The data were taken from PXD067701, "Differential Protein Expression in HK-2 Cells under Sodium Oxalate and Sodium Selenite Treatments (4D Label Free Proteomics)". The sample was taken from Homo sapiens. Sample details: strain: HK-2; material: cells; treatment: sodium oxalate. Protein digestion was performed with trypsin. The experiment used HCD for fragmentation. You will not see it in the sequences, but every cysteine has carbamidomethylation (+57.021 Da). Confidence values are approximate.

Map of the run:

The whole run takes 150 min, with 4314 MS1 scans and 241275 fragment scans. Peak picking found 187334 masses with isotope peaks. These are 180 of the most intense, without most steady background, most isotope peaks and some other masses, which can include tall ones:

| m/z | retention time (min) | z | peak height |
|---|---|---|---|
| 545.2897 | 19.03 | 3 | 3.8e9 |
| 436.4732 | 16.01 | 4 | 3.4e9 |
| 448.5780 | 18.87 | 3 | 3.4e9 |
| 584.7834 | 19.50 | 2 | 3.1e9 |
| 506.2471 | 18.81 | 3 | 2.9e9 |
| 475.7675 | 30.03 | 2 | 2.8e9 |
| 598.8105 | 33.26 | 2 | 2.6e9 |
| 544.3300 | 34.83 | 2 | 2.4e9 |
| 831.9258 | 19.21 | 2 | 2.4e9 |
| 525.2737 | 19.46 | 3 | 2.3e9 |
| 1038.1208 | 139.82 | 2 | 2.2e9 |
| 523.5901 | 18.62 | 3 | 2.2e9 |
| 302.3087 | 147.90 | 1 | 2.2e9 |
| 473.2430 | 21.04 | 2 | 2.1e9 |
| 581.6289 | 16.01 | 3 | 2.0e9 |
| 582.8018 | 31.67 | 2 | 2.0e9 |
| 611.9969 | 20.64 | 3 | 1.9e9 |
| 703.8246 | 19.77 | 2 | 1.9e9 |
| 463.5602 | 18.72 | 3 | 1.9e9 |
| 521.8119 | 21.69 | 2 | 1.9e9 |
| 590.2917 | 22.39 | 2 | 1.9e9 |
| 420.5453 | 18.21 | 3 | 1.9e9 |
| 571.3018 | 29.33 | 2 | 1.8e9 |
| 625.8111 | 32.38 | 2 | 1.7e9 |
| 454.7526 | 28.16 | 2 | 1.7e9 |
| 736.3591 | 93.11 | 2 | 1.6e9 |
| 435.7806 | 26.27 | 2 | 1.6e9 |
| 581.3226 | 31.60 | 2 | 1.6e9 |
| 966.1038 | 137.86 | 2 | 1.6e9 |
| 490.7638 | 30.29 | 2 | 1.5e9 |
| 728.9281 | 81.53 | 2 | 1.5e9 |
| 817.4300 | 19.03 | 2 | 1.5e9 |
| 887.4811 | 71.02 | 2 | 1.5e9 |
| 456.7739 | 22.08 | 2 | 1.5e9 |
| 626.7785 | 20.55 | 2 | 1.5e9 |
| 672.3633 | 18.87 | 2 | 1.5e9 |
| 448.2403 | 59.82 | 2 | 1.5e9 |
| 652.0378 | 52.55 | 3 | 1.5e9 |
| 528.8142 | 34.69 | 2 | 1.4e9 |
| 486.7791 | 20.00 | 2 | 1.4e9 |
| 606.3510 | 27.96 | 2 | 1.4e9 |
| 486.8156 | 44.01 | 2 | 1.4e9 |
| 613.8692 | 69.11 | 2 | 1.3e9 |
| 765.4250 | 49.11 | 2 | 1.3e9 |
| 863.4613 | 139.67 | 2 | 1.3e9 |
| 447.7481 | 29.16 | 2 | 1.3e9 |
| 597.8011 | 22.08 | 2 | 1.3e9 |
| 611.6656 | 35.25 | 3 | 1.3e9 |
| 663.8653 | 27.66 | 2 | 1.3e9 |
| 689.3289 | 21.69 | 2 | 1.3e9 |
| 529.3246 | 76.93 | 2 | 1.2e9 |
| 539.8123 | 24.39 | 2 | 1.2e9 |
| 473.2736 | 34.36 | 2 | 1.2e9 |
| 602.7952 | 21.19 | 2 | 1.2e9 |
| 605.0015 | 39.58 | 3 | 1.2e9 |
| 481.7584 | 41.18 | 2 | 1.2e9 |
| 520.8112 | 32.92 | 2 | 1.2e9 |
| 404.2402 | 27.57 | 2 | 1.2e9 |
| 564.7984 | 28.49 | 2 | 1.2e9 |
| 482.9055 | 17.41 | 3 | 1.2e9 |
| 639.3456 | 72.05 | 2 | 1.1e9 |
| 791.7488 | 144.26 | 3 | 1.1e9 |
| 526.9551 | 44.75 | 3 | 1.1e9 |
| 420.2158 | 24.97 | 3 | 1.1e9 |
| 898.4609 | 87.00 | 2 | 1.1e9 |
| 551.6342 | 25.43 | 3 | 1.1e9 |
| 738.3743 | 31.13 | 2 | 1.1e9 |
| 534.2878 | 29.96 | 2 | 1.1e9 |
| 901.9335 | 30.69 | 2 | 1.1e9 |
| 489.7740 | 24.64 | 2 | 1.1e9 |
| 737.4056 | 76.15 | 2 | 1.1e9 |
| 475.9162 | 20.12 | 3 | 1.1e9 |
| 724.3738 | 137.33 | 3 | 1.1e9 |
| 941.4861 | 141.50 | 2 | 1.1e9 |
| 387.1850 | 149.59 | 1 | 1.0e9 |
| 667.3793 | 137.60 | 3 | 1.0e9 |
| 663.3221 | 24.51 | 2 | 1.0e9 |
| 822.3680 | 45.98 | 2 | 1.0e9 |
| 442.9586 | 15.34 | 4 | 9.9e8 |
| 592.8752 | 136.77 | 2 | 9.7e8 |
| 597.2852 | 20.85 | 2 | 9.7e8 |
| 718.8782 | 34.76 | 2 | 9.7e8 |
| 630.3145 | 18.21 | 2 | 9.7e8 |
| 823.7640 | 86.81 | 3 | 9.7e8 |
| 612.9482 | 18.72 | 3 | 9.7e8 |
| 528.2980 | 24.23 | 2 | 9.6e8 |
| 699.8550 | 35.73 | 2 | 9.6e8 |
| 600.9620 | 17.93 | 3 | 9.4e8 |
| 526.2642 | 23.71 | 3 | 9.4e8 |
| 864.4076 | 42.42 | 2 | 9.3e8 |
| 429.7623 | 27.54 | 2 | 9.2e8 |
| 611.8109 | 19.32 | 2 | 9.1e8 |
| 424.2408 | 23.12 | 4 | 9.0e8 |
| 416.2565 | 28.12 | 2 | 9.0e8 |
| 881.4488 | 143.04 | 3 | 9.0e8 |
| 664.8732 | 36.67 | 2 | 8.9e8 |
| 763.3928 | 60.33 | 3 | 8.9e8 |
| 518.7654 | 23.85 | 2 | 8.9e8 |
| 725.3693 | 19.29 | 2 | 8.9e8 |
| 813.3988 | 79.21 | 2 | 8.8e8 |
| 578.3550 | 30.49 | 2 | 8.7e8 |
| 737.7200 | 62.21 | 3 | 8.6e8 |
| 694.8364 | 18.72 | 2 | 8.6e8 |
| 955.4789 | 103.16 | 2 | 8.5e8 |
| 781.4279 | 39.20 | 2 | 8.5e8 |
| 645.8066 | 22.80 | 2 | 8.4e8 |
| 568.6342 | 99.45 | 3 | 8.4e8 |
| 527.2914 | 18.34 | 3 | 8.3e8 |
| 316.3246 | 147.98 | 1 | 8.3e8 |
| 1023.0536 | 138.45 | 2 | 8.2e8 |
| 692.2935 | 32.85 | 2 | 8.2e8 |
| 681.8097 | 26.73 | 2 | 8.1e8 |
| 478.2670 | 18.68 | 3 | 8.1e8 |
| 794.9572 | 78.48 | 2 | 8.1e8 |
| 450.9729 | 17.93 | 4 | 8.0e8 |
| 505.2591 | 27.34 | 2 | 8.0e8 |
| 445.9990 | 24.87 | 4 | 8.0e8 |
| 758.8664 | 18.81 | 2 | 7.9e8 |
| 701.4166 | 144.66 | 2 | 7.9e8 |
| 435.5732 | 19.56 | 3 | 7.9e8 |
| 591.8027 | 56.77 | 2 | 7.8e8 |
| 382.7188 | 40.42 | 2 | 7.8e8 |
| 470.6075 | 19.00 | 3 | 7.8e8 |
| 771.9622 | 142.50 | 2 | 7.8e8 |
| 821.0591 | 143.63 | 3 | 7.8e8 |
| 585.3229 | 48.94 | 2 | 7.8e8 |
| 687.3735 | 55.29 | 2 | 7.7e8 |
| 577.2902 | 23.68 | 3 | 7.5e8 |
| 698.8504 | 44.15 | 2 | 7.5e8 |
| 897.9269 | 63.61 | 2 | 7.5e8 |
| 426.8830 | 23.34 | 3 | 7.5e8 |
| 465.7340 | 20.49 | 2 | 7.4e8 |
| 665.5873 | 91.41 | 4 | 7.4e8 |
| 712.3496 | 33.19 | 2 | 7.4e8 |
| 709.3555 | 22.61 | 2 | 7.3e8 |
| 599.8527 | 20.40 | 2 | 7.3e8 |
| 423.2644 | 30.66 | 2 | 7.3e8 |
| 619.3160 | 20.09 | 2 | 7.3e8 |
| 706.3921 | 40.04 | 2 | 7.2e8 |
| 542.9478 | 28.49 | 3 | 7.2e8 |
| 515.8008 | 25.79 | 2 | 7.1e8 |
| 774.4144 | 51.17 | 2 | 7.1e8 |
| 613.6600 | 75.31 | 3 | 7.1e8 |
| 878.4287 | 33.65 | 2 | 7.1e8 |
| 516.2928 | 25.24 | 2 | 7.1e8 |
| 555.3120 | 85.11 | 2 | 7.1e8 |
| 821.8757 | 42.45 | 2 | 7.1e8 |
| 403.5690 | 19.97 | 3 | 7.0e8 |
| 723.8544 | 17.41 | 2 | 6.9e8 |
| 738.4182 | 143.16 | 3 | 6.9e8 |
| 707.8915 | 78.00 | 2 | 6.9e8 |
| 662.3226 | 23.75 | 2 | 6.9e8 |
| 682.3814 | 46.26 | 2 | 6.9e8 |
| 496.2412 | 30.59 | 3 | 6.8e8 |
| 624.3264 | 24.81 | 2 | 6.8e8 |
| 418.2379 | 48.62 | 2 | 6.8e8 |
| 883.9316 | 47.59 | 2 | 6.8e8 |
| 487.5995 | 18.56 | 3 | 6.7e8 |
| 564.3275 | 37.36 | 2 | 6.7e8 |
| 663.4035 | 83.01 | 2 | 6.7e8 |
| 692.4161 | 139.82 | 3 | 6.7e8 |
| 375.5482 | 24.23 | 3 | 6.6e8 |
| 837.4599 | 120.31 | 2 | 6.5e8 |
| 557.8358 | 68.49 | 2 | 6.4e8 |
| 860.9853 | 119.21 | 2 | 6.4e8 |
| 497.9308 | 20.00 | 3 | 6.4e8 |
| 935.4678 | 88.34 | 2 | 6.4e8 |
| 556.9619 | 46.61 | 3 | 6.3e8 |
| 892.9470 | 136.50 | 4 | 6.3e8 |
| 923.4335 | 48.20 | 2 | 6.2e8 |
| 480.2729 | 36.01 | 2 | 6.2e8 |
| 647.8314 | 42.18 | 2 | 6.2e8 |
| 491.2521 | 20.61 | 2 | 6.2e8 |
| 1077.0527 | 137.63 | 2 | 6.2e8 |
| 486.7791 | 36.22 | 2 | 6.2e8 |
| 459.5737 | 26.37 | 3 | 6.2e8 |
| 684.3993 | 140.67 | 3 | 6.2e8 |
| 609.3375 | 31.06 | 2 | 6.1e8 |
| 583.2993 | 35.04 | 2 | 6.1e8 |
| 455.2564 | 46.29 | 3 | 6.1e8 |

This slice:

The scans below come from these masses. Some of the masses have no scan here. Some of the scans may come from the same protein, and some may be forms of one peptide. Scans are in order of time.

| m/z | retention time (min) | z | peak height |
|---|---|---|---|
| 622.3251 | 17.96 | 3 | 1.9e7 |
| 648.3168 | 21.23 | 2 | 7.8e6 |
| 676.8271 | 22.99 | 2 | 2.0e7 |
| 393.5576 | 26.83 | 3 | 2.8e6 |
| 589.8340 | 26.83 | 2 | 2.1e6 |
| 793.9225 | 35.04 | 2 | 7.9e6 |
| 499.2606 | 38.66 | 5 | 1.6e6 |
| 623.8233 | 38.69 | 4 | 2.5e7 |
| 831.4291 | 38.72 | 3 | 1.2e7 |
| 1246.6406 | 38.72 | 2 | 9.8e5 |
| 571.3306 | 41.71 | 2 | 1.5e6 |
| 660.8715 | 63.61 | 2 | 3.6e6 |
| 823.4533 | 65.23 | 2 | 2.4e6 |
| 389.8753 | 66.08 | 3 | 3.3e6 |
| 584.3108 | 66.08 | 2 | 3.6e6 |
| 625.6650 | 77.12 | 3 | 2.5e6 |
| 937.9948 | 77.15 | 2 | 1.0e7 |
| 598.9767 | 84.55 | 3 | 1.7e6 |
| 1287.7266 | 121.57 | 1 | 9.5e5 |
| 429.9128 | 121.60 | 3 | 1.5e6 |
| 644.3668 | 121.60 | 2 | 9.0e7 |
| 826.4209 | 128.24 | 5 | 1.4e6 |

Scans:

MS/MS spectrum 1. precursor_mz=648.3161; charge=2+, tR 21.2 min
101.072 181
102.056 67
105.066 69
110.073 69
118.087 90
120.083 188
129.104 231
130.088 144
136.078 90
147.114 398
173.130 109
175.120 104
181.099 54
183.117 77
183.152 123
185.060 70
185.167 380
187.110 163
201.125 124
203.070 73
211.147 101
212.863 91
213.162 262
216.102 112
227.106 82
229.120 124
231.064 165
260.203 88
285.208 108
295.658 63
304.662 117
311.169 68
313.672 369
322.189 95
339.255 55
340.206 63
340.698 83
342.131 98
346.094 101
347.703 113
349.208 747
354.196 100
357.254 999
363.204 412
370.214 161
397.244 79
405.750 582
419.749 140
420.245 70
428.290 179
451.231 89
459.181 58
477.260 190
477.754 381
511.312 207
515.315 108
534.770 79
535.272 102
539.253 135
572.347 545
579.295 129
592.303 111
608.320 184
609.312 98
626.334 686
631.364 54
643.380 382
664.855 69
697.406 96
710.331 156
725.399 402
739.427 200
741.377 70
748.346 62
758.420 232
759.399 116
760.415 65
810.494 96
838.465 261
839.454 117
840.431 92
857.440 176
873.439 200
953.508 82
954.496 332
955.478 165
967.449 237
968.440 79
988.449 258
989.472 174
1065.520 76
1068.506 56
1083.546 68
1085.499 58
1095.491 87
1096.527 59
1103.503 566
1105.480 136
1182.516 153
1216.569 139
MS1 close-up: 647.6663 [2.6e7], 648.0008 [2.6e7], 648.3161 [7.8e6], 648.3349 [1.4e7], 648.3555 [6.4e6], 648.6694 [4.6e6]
Annotation:
y1: 175.12
y2: 322.19
y3: 451.23
y4: 579.30
y5: 710.33
y7: 967.45
y8: 1095.49
y9: 1182.52
b2: 201.13
y8-H2O^2: 539.25
b2-H2O: 183.12
b3-H2O: 311.17
b9-H2O: 1103.50
a2: 173.13
imm(Q): 101.07
imm(E): 102.06
imm(F): 120.08
Candidates:
  ISQEQMQEFR (highly likely, 90%)
Protein: Alpha-actinin-4 (ACTN4, O43707)

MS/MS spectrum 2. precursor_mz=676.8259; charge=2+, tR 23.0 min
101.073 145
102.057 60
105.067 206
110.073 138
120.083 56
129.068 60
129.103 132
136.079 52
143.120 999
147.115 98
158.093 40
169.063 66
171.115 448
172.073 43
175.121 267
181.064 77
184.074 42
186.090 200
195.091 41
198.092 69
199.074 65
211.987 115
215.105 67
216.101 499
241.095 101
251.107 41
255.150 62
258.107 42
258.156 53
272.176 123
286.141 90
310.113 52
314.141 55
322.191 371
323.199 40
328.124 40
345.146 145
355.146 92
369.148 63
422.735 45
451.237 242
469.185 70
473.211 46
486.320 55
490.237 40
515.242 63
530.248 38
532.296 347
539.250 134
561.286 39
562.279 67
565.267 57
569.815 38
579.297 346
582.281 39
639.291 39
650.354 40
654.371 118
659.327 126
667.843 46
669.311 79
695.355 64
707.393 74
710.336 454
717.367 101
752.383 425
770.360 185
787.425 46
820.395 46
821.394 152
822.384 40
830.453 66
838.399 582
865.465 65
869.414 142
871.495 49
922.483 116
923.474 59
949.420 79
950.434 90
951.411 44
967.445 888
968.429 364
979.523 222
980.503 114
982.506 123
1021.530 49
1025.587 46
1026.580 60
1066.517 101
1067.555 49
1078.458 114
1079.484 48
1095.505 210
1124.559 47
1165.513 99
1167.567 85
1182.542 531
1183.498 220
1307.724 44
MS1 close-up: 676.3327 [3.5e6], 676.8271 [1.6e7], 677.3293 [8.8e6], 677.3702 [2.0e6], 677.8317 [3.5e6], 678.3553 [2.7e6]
Against scan 1, this peptide measures about 57.02 Da heavier. Recurring here: that scan's y1, y2, y3, y4, y5, y7, y8 and y9.
Annotation:
y1: 175.12
y2: 322.19
y3: 451.24
y4: 579.30
y5: 710.34
y6: 838.40
y7: 967.45
y8: 1095.51
y9: 1182.54
b2: 171.12
y1-NH3: 158.09
y4-H2O: 561.29
y6-H2O: 820.40
y8-H2O^2: 539.25
y9-NH3: 1165.51
a2: 143.12
internal SQ-H2O: 198.09
internal SQ: 216.10
internal SQE: 345.15
imm(Q): 101.07
imm(E): 102.06
imm(F): 120.08
Candidates:
  GISQEQMQEFR (almost certain, 99%)
Protein: Alpha-actinin-4 (ACTN4, O43707)

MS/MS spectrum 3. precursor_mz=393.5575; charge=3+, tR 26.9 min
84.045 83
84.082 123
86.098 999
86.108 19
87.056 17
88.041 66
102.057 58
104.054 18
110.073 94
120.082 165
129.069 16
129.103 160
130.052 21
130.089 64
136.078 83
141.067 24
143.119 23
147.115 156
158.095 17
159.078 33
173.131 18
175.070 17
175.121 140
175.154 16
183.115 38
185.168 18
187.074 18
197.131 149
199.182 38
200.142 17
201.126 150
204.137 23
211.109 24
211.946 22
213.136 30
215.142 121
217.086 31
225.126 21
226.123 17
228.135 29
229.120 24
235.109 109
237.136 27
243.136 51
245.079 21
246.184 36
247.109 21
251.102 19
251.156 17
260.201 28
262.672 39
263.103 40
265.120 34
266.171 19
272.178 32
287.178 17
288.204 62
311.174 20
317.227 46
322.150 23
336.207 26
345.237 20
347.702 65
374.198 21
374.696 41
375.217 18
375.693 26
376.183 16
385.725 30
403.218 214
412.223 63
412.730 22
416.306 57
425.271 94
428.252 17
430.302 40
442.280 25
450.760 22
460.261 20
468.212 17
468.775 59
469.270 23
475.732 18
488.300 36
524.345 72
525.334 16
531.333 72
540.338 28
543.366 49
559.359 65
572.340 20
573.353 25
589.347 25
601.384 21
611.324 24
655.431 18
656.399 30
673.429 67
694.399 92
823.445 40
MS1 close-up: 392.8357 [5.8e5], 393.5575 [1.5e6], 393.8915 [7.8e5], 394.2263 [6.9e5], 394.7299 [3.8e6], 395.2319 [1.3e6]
Annotation:
y1: 175.12
y2: 288.20
y3: 416.31
y4: 531.33
y4^2: 266.17
y5: 694.40
y5^2: 347.70
y6: 823.45
y6^2: 412.22
y7^2: 468.78
b2: 243.14
y1-NH3: 158.10
y3-NH3^2: 200.14
y6-H2O^2: 403.22
y7-NH3^2: 460.26
b2-H2O: 225.13
a1: 102.06
a2: 215.14
imm(E-H2O): 84.05
imm(K-NH3): 84.08
imm(L/I): 86.10
imm(D): 88.04
imm(Y): 136.08
Candidates:
  ELIEYDKLR (almost certain, 99%)
Protein: Alpha-actinin-4 (ACTN4, O43707)

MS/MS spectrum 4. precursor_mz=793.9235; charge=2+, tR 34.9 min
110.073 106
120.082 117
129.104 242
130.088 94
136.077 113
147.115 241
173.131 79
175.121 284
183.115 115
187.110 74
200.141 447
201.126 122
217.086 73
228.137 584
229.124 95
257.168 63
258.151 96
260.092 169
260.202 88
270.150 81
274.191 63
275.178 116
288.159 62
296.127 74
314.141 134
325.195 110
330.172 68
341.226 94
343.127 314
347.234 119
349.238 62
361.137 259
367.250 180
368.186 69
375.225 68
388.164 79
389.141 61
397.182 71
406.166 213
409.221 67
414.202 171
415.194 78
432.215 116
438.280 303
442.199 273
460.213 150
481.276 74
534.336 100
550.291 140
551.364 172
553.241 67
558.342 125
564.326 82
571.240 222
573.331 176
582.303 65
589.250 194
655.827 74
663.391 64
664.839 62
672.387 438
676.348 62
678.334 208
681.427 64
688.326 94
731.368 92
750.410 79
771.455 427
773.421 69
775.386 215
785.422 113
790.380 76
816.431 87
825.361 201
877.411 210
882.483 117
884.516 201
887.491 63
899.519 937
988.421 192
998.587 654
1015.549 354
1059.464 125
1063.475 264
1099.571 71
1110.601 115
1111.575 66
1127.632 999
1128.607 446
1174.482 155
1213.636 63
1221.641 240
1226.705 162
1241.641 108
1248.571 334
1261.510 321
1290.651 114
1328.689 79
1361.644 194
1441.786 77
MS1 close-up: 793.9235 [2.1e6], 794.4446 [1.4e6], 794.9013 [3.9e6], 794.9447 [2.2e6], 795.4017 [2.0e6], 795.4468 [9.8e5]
Annotation:
y1: 175.12
y2: 274.19
y5: 558.34
y6: 672.39
y7: 771.46
y8: 899.52
y9: 998.59
y10: 1127.63
y10^2: 564.33
y11: 1226.71
y14^2: 750.41
b3: 260.09
b4: 361.14
b5: 460.21
b6: 589.25
b7: 688.33
y2-NH3: 257.17
y8-NH3: 882.48
y10-NH3: 1110.60
b4-H2O: 343.13
b5-H2O: 442.20
b6-H2O: 571.24
a5: 432.22
internal TVE: 330.17
Candidates:
  SGDTVEVQVNGNLVR (almost certain, 99%)
Protein: Proton-coupled zinc antiporter SLC30A1 (SLC30A1, Q9Y6M5)
Likely also present: LPRPPPPEMPESLK/2 at m/z 794.44, with y1 147.12, y2 260.20, y3 347.23, b3 367.25, y5 573.33, b8 884.52, b9 1015.55, y11 1221.64, b12 1328.69

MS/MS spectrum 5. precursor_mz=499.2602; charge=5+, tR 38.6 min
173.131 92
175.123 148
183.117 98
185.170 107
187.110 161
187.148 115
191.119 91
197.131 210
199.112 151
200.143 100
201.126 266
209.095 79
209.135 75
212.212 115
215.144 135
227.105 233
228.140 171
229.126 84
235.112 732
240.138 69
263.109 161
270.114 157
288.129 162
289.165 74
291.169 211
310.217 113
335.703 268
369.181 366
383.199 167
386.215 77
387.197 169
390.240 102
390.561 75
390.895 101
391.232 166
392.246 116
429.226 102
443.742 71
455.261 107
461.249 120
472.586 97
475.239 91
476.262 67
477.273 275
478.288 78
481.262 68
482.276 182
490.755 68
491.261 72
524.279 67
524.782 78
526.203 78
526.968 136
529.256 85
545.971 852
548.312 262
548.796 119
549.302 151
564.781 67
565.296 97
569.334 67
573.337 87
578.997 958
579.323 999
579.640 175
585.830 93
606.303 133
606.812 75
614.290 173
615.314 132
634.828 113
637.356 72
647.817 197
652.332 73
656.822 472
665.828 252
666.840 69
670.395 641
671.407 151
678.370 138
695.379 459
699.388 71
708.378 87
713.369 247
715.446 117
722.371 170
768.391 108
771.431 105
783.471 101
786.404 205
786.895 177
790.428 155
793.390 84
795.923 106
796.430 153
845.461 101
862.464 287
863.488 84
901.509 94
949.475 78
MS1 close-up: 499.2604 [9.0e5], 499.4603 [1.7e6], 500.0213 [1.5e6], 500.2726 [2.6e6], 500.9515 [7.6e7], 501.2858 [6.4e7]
Annotation:
y3: 291.17
y4: 390.24
y5: 477.27
y6: 548.31
y7: 695.38
y9^2: 461.25
y15^2: 786.90
b9^2: 529.26
b10^2: 564.78
b11^2: 615.31
b12^2: 665.83
b13^2: 722.37
b14^2: 786.40
b11-H2O^2: 606.30
b12-H2O^2: 656.82
b13-H2O^2: 713.37
a2: 187.11
Candidates:
  DVFHNHGIHATTIQPEFASVGSK (almost certain, 99%)
Protein: Proton-coupled zinc antiporter SLC30A1 (SLC30A1, Q9Y6M5)

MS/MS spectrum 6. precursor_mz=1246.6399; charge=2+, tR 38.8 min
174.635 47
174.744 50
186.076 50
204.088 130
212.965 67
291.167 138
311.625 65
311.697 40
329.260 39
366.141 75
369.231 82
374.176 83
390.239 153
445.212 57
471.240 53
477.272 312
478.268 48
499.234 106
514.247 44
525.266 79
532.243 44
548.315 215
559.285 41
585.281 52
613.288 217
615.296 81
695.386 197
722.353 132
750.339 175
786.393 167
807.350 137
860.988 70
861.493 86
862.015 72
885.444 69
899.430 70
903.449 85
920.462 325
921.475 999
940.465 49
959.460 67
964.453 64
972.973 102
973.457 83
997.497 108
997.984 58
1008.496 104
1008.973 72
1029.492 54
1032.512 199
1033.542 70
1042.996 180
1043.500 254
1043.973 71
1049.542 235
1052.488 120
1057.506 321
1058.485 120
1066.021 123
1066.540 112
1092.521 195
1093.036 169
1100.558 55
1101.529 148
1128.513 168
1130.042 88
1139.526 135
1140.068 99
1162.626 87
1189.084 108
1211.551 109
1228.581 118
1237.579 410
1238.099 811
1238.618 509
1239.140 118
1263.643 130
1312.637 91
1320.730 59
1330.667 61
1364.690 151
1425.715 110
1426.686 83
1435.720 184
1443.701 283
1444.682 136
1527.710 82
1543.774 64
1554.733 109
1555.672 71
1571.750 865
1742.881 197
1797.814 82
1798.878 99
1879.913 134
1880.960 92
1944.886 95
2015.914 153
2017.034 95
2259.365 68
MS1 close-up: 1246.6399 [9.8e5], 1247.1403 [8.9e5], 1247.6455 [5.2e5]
The same neutral mass as scan 5, in a different charge state and at about the same time. Shared peaks include that scan's b14^2, y3, y4, y5 and y7.
Annotation:
y3: 291.17
y4: 390.24
y5: 477.27
y7: 695.39
y9: 921.48
y10: 1049.54
y11: 1162.63
y12: 1263.64
y13: 1364.69
y14: 1435.72
y17: 1742.88
y19^2: 997.50
y20^2: 1066.02
y22^2: 1189.08
b4: 499.23
b6: 750.34
b7: 807.35
b9: 1057.51
b10: 1128.51
b11^2: 615.30
b13: 1443.70
b13^2: 722.35
b14: 1571.75
b14^2: 786.39
b16^2: 899.43
b17^2: 972.97
b18^2: 1008.50
b20^2: 1101.53
b21^2: 1130.04
y9-H2O: 903.45
y10-NH3: 1032.51
b11-H2O: 1211.55
b12-H2O: 1312.64
b13-H2O: 1425.72
b13-NH3: 1426.69
b14-NH3: 1554.73
b17-NH3^2: 964.45
b19-H2O^2: 1043.00
b19-NH3^2: 1043.50
b20-H2O^2: 1092.52
b20-NH3^2: 1093.04
a9: 1029.49
a14: 1543.77
p-NH3^2: 1238.10
Candidates:
  DVFHNHGIHATTIQPEFASVGSK (almost certain, 99%)
Protein: Proton-coupled zinc antiporter SLC30A1 (SLC30A1, Q9Y6M5)

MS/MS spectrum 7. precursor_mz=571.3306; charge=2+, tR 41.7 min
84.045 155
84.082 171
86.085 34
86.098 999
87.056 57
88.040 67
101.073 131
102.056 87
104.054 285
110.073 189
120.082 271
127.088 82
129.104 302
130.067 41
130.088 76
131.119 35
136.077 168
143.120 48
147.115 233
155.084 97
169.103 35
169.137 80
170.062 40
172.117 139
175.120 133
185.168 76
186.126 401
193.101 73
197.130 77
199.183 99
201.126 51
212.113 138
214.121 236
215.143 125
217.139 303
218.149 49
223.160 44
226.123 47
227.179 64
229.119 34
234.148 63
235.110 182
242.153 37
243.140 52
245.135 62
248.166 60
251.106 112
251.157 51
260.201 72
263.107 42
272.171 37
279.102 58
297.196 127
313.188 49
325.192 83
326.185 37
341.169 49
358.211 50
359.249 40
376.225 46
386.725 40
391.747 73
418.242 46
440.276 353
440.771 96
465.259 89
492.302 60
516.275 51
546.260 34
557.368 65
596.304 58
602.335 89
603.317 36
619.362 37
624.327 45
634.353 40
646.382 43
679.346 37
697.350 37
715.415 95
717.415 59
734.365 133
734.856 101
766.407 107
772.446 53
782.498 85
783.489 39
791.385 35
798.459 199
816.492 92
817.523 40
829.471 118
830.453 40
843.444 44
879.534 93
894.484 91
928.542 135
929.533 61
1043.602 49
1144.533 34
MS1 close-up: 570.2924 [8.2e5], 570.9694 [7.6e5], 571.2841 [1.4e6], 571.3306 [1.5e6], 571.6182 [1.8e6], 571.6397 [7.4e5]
Annotation:
y1: 147.12
y2: 248.17
y3: 376.23
y6: 772.45
y6^2: 386.73
y7: 829.47
y8: 928.54
b2: 214.12
b3: 313.19
b8: 894.48
y1-H2O: 129.10
y1-NH3: 130.09
y3-H2O: 358.21
a1: 87.06
a2: 186.13
imm(Q-NH3): 84.05
imm(K-NH3): 84.08
imm(L/I): 86.10
imm(Q): 101.07
Candidates:
  NVVGPWIQTK (more likely than not, 75%)
Protein: Alpha-actinin-4 (ACTN4, O43707), if the peptide is right

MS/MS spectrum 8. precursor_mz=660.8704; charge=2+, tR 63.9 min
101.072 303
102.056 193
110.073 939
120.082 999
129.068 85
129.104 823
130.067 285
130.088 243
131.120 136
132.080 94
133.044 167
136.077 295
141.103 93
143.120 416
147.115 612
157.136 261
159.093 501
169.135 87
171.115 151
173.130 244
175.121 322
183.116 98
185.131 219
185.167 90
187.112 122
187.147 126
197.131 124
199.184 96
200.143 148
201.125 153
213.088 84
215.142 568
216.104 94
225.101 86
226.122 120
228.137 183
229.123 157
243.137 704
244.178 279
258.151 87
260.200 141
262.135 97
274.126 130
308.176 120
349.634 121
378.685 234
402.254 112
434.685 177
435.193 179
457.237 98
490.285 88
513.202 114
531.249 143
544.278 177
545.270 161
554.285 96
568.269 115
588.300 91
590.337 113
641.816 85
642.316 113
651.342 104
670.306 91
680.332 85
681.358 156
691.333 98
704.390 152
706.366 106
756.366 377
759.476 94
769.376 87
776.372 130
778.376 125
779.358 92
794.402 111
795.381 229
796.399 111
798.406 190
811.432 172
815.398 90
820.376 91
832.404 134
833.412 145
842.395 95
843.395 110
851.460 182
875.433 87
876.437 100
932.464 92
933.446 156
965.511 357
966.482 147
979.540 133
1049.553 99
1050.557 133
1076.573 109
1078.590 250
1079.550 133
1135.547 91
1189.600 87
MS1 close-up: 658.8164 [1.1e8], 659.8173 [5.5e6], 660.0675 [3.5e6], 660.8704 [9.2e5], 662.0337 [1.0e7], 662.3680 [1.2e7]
Annotation:
y1: 147.12
y6: 704.39
y7: 851.46
y8: 965.51
y9: 1078.59
b2: 243.14
b7: 832.40
y1-H2O: 129.10
y1-NH3: 130.09
y10-H2O: 1189.60
b7-NH3: 815.40
a2: 215.14
imm(Q): 101.07
imm(E): 102.06
imm(F): 120.08
Candidates:
  LEINFNTLQTK (almost certain, 99%)
Protein: Alpha-actinin-4 (ACTN4, O43707) (or a close relative)

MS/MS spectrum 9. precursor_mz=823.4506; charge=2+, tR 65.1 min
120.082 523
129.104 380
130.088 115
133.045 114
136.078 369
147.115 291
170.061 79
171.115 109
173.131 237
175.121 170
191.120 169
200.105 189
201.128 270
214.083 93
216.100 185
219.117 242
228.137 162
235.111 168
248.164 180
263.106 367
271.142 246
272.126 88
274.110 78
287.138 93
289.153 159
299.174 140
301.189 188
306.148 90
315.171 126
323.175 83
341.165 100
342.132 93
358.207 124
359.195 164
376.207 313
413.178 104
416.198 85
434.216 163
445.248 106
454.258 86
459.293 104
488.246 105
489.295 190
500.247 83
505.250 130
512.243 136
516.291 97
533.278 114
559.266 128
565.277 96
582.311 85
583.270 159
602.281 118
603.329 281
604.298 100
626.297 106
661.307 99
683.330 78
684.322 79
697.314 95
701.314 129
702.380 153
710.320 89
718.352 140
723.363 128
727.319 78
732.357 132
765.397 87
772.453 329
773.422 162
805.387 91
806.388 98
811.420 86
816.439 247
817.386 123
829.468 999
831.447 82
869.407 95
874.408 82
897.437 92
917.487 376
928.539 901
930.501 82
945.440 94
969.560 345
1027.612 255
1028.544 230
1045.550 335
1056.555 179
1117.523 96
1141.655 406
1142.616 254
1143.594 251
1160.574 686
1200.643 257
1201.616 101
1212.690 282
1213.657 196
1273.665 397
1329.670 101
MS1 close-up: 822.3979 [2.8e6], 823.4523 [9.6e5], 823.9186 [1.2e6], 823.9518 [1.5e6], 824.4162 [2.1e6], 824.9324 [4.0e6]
Annotation:
y1: 147.12
y2: 248.16
y6: 772.45
y7: 829.47
y8: 928.54
y9: 1027.61
y10: 1141.66
y11: 1212.69
b2: 219.12
b3: 306.15
b4: 434.22
b5: 505.25
b7: 718.35
y1-H2O: 129.10
y1-NH3: 130.09
y3-NH3: 359.20
b4-H2O: 416.20
a2: 191.12
internal ASQ: 287.14
internal GPW: 341.17
imm(F): 120.08
Candidates:
  FASQANVVGPWIQTK (almost certain, 99%)
Protein: Alpha-actinin-4 (ACTN4, O43707)

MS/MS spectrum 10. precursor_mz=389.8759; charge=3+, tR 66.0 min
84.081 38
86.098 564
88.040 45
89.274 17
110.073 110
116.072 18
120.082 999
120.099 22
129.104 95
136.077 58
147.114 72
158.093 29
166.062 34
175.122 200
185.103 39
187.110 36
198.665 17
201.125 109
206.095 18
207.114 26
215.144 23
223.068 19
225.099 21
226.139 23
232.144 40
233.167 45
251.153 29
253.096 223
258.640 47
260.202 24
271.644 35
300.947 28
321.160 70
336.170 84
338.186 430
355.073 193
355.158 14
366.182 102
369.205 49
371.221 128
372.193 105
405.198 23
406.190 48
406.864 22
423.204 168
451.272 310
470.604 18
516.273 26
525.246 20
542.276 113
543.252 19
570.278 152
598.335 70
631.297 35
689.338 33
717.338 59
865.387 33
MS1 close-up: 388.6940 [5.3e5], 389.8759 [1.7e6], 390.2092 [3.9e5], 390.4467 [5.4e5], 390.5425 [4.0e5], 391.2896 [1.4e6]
Annotation:
y1: 175.12
y2: 338.19
y3: 451.27
y3^2: 226.14
y4: 598.34
b2: 253.10
b3: 366.18
b4: 423.20
b5: 570.28
b6: 717.34
y1-NH3: 158.09
y2-NH3: 321.16
b4-H2O: 405.20
a1: 88.04
a2: 225.10
a5: 542.28
internal HL: 251.15
imm(L/I): 86.10
imm(H): 110.07
imm(F): 120.08
imm(Y): 136.08
Candidates:
  DHLGFFIYR (almost certain, 99%)
Protein: Integral membrane protein 2B (ITM2B, Q9Y287)

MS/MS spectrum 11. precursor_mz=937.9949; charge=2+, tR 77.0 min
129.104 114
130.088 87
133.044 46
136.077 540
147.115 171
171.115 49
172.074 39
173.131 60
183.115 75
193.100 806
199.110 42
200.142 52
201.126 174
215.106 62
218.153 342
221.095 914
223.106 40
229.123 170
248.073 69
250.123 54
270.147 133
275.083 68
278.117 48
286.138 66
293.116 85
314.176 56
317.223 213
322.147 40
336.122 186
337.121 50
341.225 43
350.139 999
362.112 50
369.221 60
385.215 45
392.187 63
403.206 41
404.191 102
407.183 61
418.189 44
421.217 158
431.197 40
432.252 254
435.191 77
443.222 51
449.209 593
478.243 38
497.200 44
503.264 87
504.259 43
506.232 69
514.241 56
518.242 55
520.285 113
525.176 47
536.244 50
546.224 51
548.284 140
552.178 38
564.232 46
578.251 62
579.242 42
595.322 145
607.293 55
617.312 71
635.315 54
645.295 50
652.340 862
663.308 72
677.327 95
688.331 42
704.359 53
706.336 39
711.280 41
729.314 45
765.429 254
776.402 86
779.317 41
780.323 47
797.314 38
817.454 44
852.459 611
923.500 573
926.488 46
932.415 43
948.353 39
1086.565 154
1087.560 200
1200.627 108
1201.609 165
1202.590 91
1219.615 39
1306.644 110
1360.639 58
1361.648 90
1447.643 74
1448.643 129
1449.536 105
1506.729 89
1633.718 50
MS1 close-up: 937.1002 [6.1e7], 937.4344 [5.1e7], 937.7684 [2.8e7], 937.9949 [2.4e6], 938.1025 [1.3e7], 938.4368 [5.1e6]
Annotation:
y1: 147.12
y6: 704.36
y7: 817.45
y10: 1219.62
y11: 1306.64
b2: 199.11
b3: 270.15
b4: 369.22
y1-H2O: 129.10
y1-NH3: 130.09
y10-H2O: 1201.61
y10-NH3: 1202.59
a2: 171.12
a4: 341.23
imm(C(cam)): 133.04
Candidates:
  TPAVSISCLELSNNLEK (highly likely, 90%)
Protein: Proton-coupled zinc antiporter SLC30A1 (SLC30A1, Q9Y6M5)

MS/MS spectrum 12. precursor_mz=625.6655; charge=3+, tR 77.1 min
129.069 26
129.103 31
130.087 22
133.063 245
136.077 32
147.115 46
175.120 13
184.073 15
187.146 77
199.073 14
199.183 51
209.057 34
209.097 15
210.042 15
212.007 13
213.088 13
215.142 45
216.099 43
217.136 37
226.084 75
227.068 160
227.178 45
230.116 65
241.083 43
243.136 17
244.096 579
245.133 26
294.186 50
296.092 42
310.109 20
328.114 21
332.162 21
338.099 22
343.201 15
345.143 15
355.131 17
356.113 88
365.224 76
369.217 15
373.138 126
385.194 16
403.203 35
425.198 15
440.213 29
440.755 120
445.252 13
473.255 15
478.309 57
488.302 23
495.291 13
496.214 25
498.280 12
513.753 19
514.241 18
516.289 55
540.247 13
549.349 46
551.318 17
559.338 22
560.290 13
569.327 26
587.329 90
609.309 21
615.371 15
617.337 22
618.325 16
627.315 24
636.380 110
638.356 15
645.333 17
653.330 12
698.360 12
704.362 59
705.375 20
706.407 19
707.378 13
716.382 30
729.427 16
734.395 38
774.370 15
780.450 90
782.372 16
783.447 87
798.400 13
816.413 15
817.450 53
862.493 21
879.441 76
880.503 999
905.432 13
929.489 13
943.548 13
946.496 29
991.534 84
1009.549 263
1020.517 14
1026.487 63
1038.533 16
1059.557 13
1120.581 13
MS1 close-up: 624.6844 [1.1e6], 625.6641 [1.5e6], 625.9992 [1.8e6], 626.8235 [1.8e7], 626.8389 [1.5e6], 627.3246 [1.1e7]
The same neutral mass as scan 11, at another charge and at about the same time. Recurring here: scan 11's b4, y1, y6 and y7.
Annotation:
y1: 147.12
y5: 617.34
y6: 704.36
y7: 817.45
y8: 946.50
b4: 369.22
b6: 569.33
b8: 816.41
b9: 929.49
y1-H2O: 129.10
y1-NH3: 130.09
b6-H2O: 551.32
b7-H2O: 638.36
b8-H2O: 798.40
Candidates:
  TPAVSISCLELSNNLEK (highly likely, 90%)
Protein: Proton-coupled zinc antiporter SLC30A1 (SLC30A1, Q9Y6M5)

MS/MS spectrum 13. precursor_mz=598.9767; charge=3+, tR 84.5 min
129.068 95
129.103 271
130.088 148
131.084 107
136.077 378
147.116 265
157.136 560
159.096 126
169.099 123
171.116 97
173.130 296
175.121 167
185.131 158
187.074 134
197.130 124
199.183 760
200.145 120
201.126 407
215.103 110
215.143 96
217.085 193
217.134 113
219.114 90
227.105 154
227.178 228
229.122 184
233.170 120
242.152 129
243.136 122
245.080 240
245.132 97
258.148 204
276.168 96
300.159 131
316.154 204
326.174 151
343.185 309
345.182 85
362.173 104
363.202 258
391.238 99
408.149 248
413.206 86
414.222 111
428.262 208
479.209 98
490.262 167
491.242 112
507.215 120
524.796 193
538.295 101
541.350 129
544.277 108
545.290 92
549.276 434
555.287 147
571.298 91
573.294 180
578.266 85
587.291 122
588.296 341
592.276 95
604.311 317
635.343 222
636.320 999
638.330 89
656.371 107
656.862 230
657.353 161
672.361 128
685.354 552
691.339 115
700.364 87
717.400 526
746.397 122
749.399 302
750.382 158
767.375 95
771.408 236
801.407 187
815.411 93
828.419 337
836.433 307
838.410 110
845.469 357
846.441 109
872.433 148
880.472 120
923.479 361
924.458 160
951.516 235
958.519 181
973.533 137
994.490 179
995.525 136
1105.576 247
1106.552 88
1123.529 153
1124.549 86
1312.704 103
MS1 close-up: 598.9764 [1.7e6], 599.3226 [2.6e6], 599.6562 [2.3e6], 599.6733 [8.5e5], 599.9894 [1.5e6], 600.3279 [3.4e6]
Annotation:
y1: 175.12
y2: 276.17
y3: 363.20
y4: 549.28
y5: 636.32
y6: 749.40
y7: 836.43
y8: 923.48
y9: 994.49
y10: 1123.53
b3: 258.15
b4: 345.18
b6: 573.29
b7: 672.36
b8: 801.41
b9: 872.43
b6-H2O: 555.29
internal VEA: 300.16
internal SEV: 316.15
Candidates:
  SGLSEVVEASSLSWSTR (almost certain, 99%)
Protein: Vesicle transport protein SFT2B (SFT2D2, O95562)

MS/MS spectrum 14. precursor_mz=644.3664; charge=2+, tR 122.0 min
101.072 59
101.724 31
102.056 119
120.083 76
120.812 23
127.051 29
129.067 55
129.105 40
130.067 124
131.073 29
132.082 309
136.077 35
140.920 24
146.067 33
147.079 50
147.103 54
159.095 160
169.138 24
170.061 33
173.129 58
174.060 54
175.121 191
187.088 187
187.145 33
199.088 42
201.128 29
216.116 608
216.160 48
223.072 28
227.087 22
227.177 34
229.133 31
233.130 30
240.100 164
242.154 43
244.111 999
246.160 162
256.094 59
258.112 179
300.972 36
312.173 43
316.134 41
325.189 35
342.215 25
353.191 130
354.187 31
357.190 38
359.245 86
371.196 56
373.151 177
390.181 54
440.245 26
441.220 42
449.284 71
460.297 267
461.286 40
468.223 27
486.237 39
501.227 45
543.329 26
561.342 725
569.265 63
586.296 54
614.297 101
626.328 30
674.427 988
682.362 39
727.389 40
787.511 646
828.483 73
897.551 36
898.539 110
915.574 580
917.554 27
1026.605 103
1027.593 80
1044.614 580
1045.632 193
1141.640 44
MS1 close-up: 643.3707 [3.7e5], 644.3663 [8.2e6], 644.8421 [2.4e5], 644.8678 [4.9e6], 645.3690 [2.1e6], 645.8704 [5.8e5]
Annotation:
y1: 175.12
y2: 246.16
y3: 359.25
y4: 460.30
y5: 561.34
y6: 674.43
y7: 787.51
y8: 915.57
y9: 1044.61
b2: 244.11
b3: 373.15
b5: 614.30
b6: 727.39
y2-NH3: 229.13
y3-NH3: 342.22
y5-H2O: 543.33
y8-H2O: 897.55
y8-NH3: 898.54
y8-H2O^2: 449.28
y9-H2O: 1026.61
y9-NH3: 1027.59
a2: 216.12
internal LL: 227.18
internal EQ-H2O: 240.10
internal QL: 242.15
internal EQ: 258.11
internal WE: 316.13
internal EQL: 371.20
imm(Q): 101.07
imm(E): 102.06
imm(W): 159.10
Candidates:
  GWEQLLTTIAR (almost certain, 99%)
Protein: Alpha-actinin-4 (ACTN4, O43707) (or a close relative)

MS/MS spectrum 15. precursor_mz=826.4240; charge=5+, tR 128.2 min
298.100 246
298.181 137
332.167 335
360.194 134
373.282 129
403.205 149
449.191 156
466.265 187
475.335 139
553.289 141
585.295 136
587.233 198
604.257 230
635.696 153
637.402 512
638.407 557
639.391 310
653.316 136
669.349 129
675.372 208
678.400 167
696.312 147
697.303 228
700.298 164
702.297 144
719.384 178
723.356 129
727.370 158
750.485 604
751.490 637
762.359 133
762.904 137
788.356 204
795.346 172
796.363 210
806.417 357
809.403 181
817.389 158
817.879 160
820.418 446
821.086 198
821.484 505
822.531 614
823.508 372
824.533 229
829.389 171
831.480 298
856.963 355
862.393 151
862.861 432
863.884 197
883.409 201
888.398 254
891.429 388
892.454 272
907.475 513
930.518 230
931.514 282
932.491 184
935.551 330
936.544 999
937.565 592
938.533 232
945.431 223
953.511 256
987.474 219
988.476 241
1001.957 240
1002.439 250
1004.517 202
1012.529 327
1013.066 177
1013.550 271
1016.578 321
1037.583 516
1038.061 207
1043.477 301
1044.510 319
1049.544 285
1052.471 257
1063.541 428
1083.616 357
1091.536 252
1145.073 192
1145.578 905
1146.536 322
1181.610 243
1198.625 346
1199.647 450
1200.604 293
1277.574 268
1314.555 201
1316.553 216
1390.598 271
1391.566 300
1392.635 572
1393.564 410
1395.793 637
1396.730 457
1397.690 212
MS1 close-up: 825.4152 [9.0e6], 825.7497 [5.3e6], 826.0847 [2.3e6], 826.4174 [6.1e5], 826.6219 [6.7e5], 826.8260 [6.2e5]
Annotation:
y16^2: 938.53
Candidates:
  DVVWDEQGMTWEVYGASLDAESLGIAIQNHLQRQIR (less likely, 25%)

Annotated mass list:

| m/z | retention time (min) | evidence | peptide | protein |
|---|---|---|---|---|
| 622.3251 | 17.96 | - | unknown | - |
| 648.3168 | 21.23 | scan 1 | ISQEQMQEFR | ACTN4 |
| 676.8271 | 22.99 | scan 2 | GISQEQMQEFR | ACTN4 |
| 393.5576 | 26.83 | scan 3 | ELIEYDKLR | ACTN4 |
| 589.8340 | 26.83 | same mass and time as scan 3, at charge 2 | ELIEYDKLR | ACTN4 |
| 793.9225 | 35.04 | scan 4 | SGDTVEVQVNGNLVR | SLC30A1 |
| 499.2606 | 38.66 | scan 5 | DVFHNHGIHATTIQPEFASVGSK | SLC30A1 |
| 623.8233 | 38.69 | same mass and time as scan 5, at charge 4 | DVFHNHGIHATTIQPEFASVGSK | SLC30A1 |
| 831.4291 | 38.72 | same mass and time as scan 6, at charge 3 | DVFHNHGIHATTIQPEFASVGSK | SLC30A1 |
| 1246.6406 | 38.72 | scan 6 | DVFHNHGIHATTIQPEFASVGSK | SLC30A1 |
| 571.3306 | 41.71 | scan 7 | NVVGPWIQTK (uncertain) | ACTN4, if the peptide is right |
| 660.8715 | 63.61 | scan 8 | LEINFNTLQTK | ACTN4 (or a close relative) |
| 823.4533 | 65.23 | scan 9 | FASQANVVGPWIQTK | ACTN4 |
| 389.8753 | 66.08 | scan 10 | DHLGFFIYR | ITM2B |
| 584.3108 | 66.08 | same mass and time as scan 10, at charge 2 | DHLGFFIYR | ITM2B |
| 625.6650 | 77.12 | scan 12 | TPAVSISCLELSNNLEK | SLC30A1 |
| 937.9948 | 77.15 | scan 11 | TPAVSISCLELSNNLEK | SLC30A1 |
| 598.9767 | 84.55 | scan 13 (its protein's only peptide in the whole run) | SGLSEVVEASSLSWSTR | SFT2D2 (rests on one peptide) |
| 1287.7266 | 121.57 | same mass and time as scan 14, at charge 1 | GWEQLLTTIAR | ACTN4 (or a close relative) |
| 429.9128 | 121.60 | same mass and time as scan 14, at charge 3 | GWEQLLTTIAR | ACTN4 (or a close relative) |
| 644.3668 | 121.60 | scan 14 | GWEQLLTTIAR | ACTN4 (or a close relative) |
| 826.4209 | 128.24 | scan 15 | DVVWDEQGMTWEVYGASLDAESLGIAIQNHLQRQIR (only a guess) | - |

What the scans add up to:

- Scans 1, 2, 3, 8, 9 and 14: 6 peptides of Alpha-actinin-4 (ACTN4, O43707). These scans cover residues 208-216, 353-363, 654-668, 735-745 and 761-771 of its 911 residues. 2 of the peptides could also come from a close relative. Scan 7 may belong here too.
- Scans 4, 5, 6, 11 and 12: 3 peptides of Proton-coupled zinc antiporter SLC30A1 (SLC30A1, Q9Y6M5). These scans cover residues 214-228, 405-427 and 462-478 of its 507 residues.